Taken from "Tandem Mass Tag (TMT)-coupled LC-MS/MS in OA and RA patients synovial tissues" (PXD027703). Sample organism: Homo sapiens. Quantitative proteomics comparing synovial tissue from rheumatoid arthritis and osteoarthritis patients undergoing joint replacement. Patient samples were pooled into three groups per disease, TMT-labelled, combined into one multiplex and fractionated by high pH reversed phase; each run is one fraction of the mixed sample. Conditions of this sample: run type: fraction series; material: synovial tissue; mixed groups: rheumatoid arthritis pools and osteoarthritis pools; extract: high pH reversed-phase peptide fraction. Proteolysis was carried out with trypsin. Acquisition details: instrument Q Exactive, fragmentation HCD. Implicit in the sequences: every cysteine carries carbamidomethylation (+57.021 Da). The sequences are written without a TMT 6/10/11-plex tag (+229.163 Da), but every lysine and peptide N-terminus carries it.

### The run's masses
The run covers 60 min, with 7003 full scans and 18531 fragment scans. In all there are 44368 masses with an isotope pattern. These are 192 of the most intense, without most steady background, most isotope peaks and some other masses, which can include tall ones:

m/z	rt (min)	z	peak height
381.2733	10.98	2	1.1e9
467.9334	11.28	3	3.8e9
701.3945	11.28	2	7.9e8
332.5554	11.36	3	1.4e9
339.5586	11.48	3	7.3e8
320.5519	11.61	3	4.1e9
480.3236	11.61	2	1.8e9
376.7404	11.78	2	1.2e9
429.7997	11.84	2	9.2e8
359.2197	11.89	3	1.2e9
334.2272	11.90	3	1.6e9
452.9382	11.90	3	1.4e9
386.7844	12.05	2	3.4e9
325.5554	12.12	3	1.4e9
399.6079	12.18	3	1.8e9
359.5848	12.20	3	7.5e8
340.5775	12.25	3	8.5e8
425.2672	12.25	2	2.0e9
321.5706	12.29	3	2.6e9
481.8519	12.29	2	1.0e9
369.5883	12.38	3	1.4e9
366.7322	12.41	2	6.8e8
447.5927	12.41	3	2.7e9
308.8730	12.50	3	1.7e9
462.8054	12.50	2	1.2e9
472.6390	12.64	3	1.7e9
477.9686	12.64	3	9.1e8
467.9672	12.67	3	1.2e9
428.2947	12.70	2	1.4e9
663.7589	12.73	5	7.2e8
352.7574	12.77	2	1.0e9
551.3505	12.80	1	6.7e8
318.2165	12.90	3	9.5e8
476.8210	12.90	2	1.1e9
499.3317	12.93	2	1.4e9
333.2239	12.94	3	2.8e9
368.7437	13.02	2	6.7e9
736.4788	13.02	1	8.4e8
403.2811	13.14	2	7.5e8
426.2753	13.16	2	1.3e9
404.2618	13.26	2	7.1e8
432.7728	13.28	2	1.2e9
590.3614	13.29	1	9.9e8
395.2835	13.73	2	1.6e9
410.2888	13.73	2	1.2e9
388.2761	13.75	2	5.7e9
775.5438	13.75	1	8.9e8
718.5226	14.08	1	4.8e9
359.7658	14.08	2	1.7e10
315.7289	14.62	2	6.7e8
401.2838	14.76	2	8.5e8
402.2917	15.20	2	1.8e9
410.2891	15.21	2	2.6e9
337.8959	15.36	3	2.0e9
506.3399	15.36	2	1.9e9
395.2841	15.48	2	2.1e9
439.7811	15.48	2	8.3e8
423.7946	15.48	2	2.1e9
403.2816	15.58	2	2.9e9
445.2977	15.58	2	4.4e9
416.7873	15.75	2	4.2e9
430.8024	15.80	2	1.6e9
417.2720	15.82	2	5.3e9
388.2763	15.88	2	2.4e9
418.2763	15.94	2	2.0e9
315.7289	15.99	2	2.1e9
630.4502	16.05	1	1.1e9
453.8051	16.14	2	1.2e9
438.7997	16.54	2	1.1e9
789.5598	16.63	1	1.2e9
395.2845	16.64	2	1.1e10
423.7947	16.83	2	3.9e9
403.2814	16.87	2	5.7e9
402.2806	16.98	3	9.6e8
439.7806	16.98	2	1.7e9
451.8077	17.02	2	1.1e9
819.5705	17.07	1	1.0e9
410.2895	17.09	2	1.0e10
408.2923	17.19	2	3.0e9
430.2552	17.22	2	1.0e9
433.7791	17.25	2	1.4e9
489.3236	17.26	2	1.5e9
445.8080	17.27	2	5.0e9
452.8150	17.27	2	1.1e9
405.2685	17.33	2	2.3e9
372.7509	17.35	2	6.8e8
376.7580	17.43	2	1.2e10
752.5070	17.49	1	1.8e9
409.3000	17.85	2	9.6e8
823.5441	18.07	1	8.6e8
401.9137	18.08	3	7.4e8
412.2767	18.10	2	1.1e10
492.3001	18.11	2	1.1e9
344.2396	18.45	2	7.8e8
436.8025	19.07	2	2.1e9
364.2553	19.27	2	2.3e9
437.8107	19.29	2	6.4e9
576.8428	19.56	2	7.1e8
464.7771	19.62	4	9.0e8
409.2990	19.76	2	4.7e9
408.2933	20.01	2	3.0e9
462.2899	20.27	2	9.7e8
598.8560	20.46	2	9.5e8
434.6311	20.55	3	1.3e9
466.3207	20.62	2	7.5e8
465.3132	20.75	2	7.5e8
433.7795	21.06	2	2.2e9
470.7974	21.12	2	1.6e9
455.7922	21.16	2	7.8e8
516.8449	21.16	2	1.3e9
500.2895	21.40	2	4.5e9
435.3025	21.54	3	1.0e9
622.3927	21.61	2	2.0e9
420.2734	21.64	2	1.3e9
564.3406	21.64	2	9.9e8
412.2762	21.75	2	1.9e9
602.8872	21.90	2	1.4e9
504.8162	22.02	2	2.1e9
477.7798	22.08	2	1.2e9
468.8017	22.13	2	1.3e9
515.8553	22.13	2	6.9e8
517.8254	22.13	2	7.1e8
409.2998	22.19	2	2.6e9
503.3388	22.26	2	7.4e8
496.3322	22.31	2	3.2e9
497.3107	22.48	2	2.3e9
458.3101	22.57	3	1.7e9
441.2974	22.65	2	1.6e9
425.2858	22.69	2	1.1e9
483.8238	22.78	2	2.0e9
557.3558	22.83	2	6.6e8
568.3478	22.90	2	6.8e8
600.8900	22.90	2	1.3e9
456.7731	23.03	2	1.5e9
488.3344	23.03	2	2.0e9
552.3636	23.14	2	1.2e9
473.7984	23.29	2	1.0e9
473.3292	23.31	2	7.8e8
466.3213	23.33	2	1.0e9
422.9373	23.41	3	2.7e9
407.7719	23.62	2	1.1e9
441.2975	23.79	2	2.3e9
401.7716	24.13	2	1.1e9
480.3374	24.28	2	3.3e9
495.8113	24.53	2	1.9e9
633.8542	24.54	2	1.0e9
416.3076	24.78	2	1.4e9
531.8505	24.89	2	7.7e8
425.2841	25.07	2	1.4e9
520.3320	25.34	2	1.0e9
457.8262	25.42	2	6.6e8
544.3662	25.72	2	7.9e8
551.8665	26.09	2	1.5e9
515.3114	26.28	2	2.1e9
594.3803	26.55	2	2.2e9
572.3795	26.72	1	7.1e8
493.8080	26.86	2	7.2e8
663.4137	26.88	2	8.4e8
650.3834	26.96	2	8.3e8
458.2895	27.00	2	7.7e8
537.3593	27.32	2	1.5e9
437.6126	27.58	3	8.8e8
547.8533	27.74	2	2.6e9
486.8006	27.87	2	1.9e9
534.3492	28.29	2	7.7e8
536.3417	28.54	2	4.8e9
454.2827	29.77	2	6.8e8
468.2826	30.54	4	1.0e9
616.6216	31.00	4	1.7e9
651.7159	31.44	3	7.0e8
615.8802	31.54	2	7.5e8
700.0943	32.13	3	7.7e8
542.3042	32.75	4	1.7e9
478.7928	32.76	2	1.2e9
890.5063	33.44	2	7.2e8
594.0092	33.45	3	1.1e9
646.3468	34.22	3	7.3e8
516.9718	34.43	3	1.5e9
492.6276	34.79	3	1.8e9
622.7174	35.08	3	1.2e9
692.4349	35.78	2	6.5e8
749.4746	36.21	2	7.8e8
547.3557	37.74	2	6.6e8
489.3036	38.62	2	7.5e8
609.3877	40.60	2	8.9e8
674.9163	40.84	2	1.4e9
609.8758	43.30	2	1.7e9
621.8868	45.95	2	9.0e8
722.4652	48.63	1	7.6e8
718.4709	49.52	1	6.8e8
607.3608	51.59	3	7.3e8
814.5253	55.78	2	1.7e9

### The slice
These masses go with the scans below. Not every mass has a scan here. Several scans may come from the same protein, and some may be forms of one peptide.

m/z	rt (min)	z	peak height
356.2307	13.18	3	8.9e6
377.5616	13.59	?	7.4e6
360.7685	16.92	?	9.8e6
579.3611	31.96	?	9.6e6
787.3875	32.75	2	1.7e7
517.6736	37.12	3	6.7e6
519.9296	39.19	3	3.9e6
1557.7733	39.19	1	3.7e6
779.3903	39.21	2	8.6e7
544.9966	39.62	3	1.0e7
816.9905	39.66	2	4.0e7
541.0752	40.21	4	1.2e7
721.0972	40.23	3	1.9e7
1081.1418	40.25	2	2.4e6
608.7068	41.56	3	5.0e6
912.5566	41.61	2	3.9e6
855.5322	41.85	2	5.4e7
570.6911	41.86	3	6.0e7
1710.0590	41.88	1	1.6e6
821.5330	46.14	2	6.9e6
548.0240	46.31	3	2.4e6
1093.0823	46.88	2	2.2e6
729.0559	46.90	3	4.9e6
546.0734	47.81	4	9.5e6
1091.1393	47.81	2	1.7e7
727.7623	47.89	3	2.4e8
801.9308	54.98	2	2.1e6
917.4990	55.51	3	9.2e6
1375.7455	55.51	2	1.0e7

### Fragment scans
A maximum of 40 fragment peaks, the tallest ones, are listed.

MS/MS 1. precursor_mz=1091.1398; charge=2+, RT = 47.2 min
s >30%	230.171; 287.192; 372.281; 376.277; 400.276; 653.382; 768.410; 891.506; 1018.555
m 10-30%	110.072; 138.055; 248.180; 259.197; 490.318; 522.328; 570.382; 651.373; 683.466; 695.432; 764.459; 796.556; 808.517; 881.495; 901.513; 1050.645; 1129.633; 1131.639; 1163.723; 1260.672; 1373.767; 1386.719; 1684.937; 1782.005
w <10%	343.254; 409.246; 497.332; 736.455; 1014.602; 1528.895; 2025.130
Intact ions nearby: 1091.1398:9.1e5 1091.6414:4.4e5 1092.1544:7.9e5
Top hit: GLPPTLLELHLDYNK (0.99)
Fragment ions: 400.276 is b2, 230.171 is cleaved tag, 372.281 is a2, 287.192 is b1, 653.382 is y3, 891.506 is y13++, 1018.555 is y6, 376.277 is y1, 768.410 is y4, 881.495 is y5, 1782.005 is y13, 1131.639 is y7, 651.373 is int(PPTLLE), 110.072 is imm H, 1050.645 is b8, 490.318 is y2, 1260.672 is y8, 1163.723 is b9, 522.328 is int(PPTLL), 1373.767 is y9, 1684.937 is y12, 695.432 is b5, 808.517 is b6, 259.197 is a1, 409.246 is int(LPPT), 1528.895 is b12, 497.332 is b3

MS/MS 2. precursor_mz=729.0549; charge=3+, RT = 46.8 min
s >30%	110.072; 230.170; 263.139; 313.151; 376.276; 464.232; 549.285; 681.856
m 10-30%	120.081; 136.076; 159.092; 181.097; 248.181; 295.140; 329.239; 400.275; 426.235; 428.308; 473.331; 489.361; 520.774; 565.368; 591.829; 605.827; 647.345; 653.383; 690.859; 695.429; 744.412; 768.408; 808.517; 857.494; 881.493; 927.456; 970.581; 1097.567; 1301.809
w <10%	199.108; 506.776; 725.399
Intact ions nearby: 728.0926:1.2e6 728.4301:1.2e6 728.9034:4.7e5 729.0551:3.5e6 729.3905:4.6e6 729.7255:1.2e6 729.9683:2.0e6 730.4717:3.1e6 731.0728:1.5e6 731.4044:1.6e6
Top hit: VVHCSDLGLTSVPTNIPF (0.99)
Fragment ions: 263.139 is y2, 549.285 is b8++, 230.170 is cleaved tag, 110.072 is imm H, 464.232 is b6++, 313.151 is int(PTN), 605.827 is b9++, 120.081 is imm F, 295.140 is int(PTN-H2O), 647.345 is b10-H2O++, 520.774 is b7++, 927.456 is b6, 565.368 is b3, 428.308 is b2, 181.097 is int(PT-H2O), 426.235 is int(PTNI), 690.859 is b11-H2O++, 329.239 is b1, 1097.567 is b8, 199.108 is int(PT), 725.399 is b4

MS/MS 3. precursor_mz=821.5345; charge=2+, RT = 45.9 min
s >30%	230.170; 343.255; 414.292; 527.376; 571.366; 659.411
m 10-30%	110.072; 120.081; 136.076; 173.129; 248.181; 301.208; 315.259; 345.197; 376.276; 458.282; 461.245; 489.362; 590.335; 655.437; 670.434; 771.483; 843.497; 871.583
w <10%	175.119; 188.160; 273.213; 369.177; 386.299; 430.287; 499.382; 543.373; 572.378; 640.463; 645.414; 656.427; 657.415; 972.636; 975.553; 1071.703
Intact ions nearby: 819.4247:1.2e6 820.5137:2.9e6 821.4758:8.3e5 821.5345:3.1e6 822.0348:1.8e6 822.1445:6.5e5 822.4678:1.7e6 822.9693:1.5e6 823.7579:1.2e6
Top hit: DLIVTPATILK (0.99)
Fragment ions: 230.170 is cleaved tag, 571.366 is b3, 376.276 is y1, 458.282 is b2, 345.197 is b1, 871.583 is y6, 670.434 is b4, 771.483 is b5, 489.362 is y2, 430.287 is a2, 972.636 is y7, 543.373 is a3, 1071.703 is y8

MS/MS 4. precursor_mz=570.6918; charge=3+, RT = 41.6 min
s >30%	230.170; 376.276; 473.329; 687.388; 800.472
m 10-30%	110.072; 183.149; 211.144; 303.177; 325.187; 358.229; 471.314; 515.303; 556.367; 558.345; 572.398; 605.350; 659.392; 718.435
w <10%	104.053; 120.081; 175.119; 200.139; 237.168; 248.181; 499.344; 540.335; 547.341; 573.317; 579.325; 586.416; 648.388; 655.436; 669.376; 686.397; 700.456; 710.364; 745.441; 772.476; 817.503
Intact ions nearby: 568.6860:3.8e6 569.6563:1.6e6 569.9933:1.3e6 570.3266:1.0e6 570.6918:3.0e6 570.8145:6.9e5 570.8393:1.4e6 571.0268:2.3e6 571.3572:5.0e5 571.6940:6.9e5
Top hit: QLSEIPLNLPK (0.99)
Fragment ions: 473.329 is y2, 687.388 is b4, 800.472 is b5, 376.276 is y1, 230.170 is cleaved tag, 325.187 is int(PLN), 183.149 is int(IP-CO), 471.314 is b2, 659.392 is a4, 358.229 is b1, 558.345 is b3, 211.144 is int(IP), 237.168 is y2++, 700.456 is y4, 772.476 is a5, 669.376 is b4-H2O, 586.416 is y3, 540.335 is b3-H2O

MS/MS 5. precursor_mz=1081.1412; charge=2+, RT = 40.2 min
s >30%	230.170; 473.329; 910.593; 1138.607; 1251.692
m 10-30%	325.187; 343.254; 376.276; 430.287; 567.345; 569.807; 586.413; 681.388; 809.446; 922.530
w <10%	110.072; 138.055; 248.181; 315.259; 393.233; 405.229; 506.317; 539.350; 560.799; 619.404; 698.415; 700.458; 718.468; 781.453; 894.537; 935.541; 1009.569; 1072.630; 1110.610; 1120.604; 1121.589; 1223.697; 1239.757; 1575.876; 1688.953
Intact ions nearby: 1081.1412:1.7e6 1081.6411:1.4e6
Against scan 4, this peptide measures about 451.21 Da heavier. Recurring here: that scan's y1, y2, y3 and y4. Shifted by that mass: scan 4's b1 to 809.446 (b5 here), b2 to 922.530 (b6 here), b3 to 1009.569 (b7 here), b4 to 1138.607 (b8 here), b5 to 1251.692 (b9 here).
Top hit: LSHNQLSEIPLNLPK (0.99)
Fragment ions: 473.329 is y2, 230.170 is cleaved tag, 910.593 is y6, 1138.607 is b8, 1251.692 is b9, 376.276 is y1, 809.446 is b5, 922.530 is b6, 681.388 is b4, 567.345 is b3, 430.287 is b2, 343.254 is b1, 325.187 is int(PLN), 586.413 is y3, 569.807 is b8++, 700.458 is y4, 1072.630 is precursor-NH3++, 1009.569 is b7, 315.259 is a1, 1575.876 is b12, 1223.697 is a9, 1110.610 is a8, 1120.604 is b8-H2O, 894.537 is a6, 539.350 is a3, 1121.589 is b8-NH3, 560.799 is b8-H2O++, 110.072 is imm H, 781.453 is a5, 1688.953 is b13, 1239.757 is y9

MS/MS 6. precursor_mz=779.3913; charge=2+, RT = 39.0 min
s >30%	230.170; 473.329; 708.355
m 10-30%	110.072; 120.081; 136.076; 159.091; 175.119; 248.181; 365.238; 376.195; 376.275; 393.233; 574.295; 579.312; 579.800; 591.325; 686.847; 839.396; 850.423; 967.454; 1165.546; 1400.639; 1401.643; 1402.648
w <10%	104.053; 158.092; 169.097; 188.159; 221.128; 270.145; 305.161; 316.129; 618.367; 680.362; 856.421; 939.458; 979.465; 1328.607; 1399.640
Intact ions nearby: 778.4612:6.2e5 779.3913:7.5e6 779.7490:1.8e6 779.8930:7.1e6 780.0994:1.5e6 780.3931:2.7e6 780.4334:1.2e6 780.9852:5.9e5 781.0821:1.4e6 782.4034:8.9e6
Top hit: YWEMQPATFR (0.99)
Fragment ions: 230.170 is cleaved tag, 708.355 is b3, 393.233 is b1, 175.119 is y1, 967.454 is b5, 839.396 is b4, 1165.546 is y9, 365.238 is a1, 850.423 is y7, 591.325 is y5, 136.076 is imm Y, 574.295 is y5-NH3, 120.081 is imm F, 579.312 is b2, 159.091 is imm W, 979.465 is y8, 158.092 is y1-NH3, 270.145 is int(PAT), 305.161 is y2-NH3, 939.458 is a5, 680.362 is a3, 316.129 is int(WE), 169.097 is int(PA), 104.053 is imm M

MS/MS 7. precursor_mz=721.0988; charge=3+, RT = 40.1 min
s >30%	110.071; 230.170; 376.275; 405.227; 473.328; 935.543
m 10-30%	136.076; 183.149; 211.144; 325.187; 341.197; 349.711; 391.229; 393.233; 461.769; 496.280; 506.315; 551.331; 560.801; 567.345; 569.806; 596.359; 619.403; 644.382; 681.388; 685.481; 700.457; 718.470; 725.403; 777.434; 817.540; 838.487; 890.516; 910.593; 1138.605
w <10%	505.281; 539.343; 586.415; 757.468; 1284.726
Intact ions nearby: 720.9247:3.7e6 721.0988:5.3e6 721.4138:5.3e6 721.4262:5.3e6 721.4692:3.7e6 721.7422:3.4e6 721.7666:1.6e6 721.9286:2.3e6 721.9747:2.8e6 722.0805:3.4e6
Same neutral mass as scan 5, in a different charge state and at about the same time. Recurring here: that scan's b4, b8, b8++, y1, y2, y3, y4 and y6.
Top hit: LSHNQLSEIPLNLPK (0.99)
Fragment ions: 473.328 is y2, 405.227 is b5++, 230.170 is cleaved tag, 110.071 is imm H, 376.275 is y1, 910.593 is y6, 325.187 is int(PLN), 341.197 is b4++, 496.280 is b7-H2O++, 183.149 is int(IP-CO), 461.769 is b6++, 560.801 is b8-H2O++, 211.144 is int(IP), 567.345 is b3, 569.806 is b8++, 681.388 is b4, 700.457 is y4, 1138.605 is b8, 586.415 is y3, 505.281 is b7++

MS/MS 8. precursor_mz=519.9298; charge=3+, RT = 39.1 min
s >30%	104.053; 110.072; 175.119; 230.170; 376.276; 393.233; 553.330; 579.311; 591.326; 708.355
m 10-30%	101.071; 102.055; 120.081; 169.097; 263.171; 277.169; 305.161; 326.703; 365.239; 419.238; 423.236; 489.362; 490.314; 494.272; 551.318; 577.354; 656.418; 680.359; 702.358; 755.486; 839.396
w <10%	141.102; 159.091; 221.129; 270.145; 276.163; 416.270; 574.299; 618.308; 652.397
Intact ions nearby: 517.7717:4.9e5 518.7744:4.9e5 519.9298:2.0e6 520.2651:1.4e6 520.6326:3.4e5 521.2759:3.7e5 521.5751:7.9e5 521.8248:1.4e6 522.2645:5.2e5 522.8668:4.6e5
The same neutral mass as scan 6, in a different charge state and at about the same time. Shared peaks include scan 6's b1, b2, b3, b4, y1 and y5.
Top hit: YWEMQPATFR (0.99)
Fragment ions: 708.355 is b3, 591.326 is y5, 230.170 is cleaved tag, 104.053 is imm M, 393.233 is b1, 579.311 is b2, 175.119 is y1, 101.071 is imm Q, 120.081 is imm F, 680.359 is a3, 494.272 is y4, 702.358 is y6-NH3, 365.239 is a1, 839.396 is b4, 169.097 is int(PA), 102.055 is imm E, 551.318 is a2, 423.236 is y3, 305.161 is y2-NH3, 141.102 is int(PA-CO), 159.091 is imm W, 574.299 is y5-NH3, 270.145 is int(PAT)

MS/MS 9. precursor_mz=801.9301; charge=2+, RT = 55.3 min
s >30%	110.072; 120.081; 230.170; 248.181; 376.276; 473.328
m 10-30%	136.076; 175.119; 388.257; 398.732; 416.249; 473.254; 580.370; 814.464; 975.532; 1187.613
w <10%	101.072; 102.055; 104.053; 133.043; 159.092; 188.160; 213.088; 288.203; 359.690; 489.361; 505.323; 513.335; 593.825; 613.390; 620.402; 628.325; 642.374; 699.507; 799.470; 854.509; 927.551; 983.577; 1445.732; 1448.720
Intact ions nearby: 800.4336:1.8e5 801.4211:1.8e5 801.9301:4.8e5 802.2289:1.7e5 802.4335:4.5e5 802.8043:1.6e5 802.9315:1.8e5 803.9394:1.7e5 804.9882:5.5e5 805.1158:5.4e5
Top hit: WPDLLTEMVNR (0.90)
Fragment ions: 230.170 is cleaved tag, 175.119 is y1, 1187.613 is y10, 416.249 is b1, 975.532 is y8, 388.257 is a1, 102.055 is imm E, 628.325 is b3, 104.053 is imm M, 854.509 is b5, 159.092 is imm W

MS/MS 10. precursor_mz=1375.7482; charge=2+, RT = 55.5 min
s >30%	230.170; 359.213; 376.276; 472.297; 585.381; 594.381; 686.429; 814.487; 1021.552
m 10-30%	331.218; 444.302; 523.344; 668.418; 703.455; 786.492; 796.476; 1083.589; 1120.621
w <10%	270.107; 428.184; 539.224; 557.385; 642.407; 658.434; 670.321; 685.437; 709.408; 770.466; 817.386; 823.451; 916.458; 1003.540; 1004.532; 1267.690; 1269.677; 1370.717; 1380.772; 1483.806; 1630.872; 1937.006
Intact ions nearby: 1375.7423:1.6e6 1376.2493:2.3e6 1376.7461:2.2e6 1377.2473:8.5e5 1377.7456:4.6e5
Top hit: ELLTQPGDWTLFVPTNDAFK (0.99)
Fragment ions: 1021.552 is y7, 814.487 is b5, 585.381 is b3, 472.297 is b2, 594.381 is y3, 359.213 is b1, 686.429 is b4, 230.170 is cleaved tag, 376.276 is y1, 796.476 is b5-H2O, 1083.589 is b8, 523.344 is y2, 786.492 is a5, 668.418 is b4-H2O, 1120.621 is y8, 444.302 is a2, 331.218 is a1, 1267.690 is y9, 557.385 is a3, 709.408 is y4, 823.451 is y5, 270.107 is int(PGD), 1004.532 is y7-NH3, 1003.540 is y7-H2O, 1937.006 is y15, 1630.872 is b12, 1483.806 is b11, 1269.677 is b9, 670.321 is int(PGDWTL), 658.434 is a4, 1370.717 is b10, 1380.772 is y10

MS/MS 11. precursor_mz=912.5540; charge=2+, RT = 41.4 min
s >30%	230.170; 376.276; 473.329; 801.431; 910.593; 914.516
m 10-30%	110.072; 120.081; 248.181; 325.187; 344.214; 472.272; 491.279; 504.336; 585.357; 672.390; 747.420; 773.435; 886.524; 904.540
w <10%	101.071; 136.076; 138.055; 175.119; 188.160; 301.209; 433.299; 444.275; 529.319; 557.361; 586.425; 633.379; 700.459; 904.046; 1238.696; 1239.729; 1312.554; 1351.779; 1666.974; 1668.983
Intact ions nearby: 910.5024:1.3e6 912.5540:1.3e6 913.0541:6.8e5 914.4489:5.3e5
Compared with scan 4, the neutral mass is about 114.04 Da heavier. The peaks in common include scan 4's y1, y2 and y4. Shifted by that mass: that scan's b1 to 472.272 (b2 here), b2 to 585.357 (b3 here), b3 to 672.390 (b4 here), b4 to 801.431 (b5 here), b5 to 914.516 (b6 here).
Top hit: NQLSEIPLNLPK (0.99)
Fragment ions: 230.170 is cleaved tag, 473.329 is y2, 801.431 is b5, 914.516 is b6, 910.593 is y6, 376.276 is y1, 472.272 is b2, 585.357 is b3, 344.214 is b1, 773.435 is a5, 672.390 is b4, 325.187 is int(PLN), 904.540 is precursor-NH3++ isotope, 886.524 is a6, 1238.696 is b9, 904.046 is precursor-NH3++, 101.071 is imm Q, 700.459 is y4, 1351.779 is b10, 444.275 is a2, 557.361 is a3

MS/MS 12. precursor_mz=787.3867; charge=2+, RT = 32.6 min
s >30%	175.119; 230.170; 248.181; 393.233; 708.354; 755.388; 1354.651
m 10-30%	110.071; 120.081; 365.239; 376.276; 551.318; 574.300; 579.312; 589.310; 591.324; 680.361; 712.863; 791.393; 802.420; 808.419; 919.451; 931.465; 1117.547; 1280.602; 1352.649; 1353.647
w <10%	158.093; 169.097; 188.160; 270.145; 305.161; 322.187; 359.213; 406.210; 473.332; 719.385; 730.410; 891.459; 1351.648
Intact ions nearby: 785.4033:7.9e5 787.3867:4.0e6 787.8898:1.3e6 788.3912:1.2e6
Against scan 6, the neutral mass is about 15.99 Da heavier. The peaks in common include that scan's b1, b2, b3, y1 and y5.
Top hit: YWEM[+15.9949]QPATFR (0.99)
Fragment ions: 230.170 is cleaved tag, 755.388 is precursor-CH4SO++, 393.233 is b1, 175.119 is y1, 708.354 is b3, 365.239 is a1, 919.451 is b5-CH4SO, 1117.547 is y9-CH4SO, 802.420 is y7-CH4SO, 591.324 is y5, 579.312 is b2, 551.318 is a2, 791.393 is b4-CH4SO, 931.465 is y8-CH4SO, 680.361 is a3, 574.300 is y5-NH3, 120.081 is imm F, 158.093 is y1-NH3, 322.187 is y2, 719.385 is y6, 305.161 is y2-NH3, 270.145 is int(PAT), 406.210 is y3-NH3

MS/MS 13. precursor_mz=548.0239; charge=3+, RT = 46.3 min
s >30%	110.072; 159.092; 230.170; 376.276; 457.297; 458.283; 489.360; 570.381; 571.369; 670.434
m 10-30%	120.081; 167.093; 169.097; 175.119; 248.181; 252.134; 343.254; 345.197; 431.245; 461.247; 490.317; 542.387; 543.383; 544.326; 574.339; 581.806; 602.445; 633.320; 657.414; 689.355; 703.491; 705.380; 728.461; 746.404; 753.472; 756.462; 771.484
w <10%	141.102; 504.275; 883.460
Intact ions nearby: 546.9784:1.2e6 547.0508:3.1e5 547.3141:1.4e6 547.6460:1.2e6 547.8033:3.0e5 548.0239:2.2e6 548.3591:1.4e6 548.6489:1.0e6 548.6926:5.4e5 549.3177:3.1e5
Same neutral mass as scan 3, in a different charge state and at about the same time. Shared peaks include scan 3's b1, b2, b3, b4, b5, y1 and y2.
Top hit: DLIVTPATILK (0.99)
Fragment ions: 489.360 is y2, 571.369 is b3, 376.276 is y1, 230.170 is cleaved tag, 458.283 is b2, 670.434 is b4, 771.484 is b5, 703.491 is y4, 345.197 is b1, 602.445 is y3, 753.472 is b5-H2O
Probable co-eluting peptide: NSILAQVLDQSAR [z=3] - 175.119 is y1, 431.245 is b2, 461.247 is y4, 544.326 is b3, 657.414 is b4, 689.355 is y6

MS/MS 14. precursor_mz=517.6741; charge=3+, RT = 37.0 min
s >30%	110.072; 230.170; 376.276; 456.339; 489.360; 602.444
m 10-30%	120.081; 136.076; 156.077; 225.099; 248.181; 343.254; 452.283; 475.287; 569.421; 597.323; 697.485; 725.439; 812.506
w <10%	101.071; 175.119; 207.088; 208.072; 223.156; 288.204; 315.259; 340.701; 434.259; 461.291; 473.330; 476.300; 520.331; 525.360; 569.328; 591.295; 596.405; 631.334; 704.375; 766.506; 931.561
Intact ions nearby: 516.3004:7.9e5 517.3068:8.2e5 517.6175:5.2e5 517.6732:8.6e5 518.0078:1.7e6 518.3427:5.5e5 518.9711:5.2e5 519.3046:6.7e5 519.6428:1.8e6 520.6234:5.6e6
Top hit: LILQN[+0.9840]HILK (0.98)
Fragment ions: 110.072 is imm H, 489.360 is y2, 230.170 is cleaved tag, 376.276 is y1, 456.339 is b2, 602.444 is y3, 343.254 is b1, 569.421 is b3, 812.506 is b5, 697.485 is b4, 475.287 is b6++, 315.259 is a1, 101.071 is imm Q, 931.561 is b6-H2O

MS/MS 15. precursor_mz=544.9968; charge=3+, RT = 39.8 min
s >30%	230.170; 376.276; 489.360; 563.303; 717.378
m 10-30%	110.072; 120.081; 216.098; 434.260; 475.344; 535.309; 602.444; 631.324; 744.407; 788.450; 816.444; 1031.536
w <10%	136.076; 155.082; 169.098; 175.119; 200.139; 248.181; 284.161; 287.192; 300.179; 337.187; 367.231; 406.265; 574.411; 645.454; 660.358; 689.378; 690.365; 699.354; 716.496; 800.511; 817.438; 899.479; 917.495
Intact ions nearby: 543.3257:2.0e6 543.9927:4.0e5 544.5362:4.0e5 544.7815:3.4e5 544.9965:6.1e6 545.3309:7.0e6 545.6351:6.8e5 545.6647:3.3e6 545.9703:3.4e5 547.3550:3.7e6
Top hit: GFEPGVTNILK (0.99)
Fragment ions: 489.360 is y2, 717.378 is b5, 376.276 is y1, 563.303 is b3, 230.170 is cleaved tag, 120.081 is imm F, 816.444 is b6, 788.450 is a6, 434.260 is b2, 216.098 is int(TN), 602.444 is y3, 535.309 is a3, 1031.536 is b8, 660.358 is b4, 689.378 is a5, 899.479 is b7-H2O, 155.082 is int(PG), 917.495 is b7, 406.265 is a2, 287.192 is b1, 800.511 is y5-NH3

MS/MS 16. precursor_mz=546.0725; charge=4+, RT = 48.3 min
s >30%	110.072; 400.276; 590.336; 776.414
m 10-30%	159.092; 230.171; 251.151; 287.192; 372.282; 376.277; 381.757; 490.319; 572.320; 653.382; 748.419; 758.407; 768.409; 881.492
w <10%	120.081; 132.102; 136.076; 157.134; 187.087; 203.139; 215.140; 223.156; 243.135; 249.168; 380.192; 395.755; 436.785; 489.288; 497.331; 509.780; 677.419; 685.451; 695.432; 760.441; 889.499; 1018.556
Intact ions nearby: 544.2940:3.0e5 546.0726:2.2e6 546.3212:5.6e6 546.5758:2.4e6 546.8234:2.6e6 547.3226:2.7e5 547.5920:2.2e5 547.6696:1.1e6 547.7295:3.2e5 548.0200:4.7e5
The same neutral mass as scan 1, at another charge. Shared peaks include scan 1's b3, b5, y1, y2, y3, y4, y5 and y6.
Top hit: GLPPTLLELHLDYNK (0.99)
Fragment ions: 400.276 is b2, 110.072 is imm H, 768.409 is y4, 372.282 is a2, 230.171 is cleaved tag, 287.192 is b1, 653.382 is y3, 881.492 is y5, 376.277 is y1, 490.319 is y2, 251.151 is int(LH), 223.156 is int(LH-CO), 509.780 is y6++, 677.419 is b5-H2O, 1018.556 is y6, 695.432 is b5, 136.076 is imm Y, 380.192 is int(ELH), 497.331 is b3, 243.135 is int(LE), 215.140 is int(TL)

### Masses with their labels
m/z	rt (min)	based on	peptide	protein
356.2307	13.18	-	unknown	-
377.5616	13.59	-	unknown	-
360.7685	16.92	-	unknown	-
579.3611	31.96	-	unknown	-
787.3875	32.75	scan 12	YWEM[+15.9949]QPATFR	ASPN
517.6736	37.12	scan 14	LILQN[+0.9840]HILK	POSTN
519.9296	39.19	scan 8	YWEMQPATFR	ASPN
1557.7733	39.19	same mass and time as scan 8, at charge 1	YWEMQPATFR	ASPN
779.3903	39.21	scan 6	YWEMQPATFR	ASPN
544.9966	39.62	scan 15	GFEPGVTNILK	POSTN
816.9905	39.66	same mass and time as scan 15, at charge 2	GFEPGVTNILK	POSTN
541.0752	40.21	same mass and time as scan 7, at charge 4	LSHNQLSEIPLNLPK	ASPN
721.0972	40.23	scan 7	LSHNQLSEIPLNLPK	ASPN
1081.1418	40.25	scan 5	LSHNQLSEIPLNLPK	ASPN
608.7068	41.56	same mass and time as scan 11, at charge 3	NQLSEIPLNLPK	ASPN
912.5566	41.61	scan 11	NQLSEIPLNLPK	ASPN
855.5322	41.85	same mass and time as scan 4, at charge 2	QLSEIPLNLPK	ASPN
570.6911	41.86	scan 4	QLSEIPLNLPK	ASPN
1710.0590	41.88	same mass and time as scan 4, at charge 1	QLSEIPLNLPK	ASPN
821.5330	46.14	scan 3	DLIVTPATILK	BCAT1
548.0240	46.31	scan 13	DLIVTPATILK	BCAT1
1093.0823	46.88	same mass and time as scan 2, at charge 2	VVHCSDLGLTSVPTNIPF	ASPN
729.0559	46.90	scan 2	VVHCSDLGLTSVPTNIPF	ASPN
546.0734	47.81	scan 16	GLPPTLLELHLDYNK	ASPN
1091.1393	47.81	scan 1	GLPPTLLELHLDYNK	ASPN
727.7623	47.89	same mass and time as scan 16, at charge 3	GLPPTLLELHLDYNK	ASPN
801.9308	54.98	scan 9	WPDLLTEMVNR	CSE1L
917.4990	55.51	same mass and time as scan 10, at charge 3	ELLTQPGDWTLFVPTNDAFK	POSTN
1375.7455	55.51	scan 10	ELLTQPGDWTLFVPTNDAFK	POSTN

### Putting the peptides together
- Scans 1, 2, 4, 5, 6, 7, 8, 11, 12 and 16: 6 peptides of Asporin (ASPN, Q9BXN1). These scans cover residues 85-102, 157-171, 238-252 and 356-365 of its 380 residues.
- Scans 10, 14 and 15: 3 peptides of Periostin (POSTN, Q15063). These scans cover residues 427-435, 523-542 and 576-586 of its 836 residues.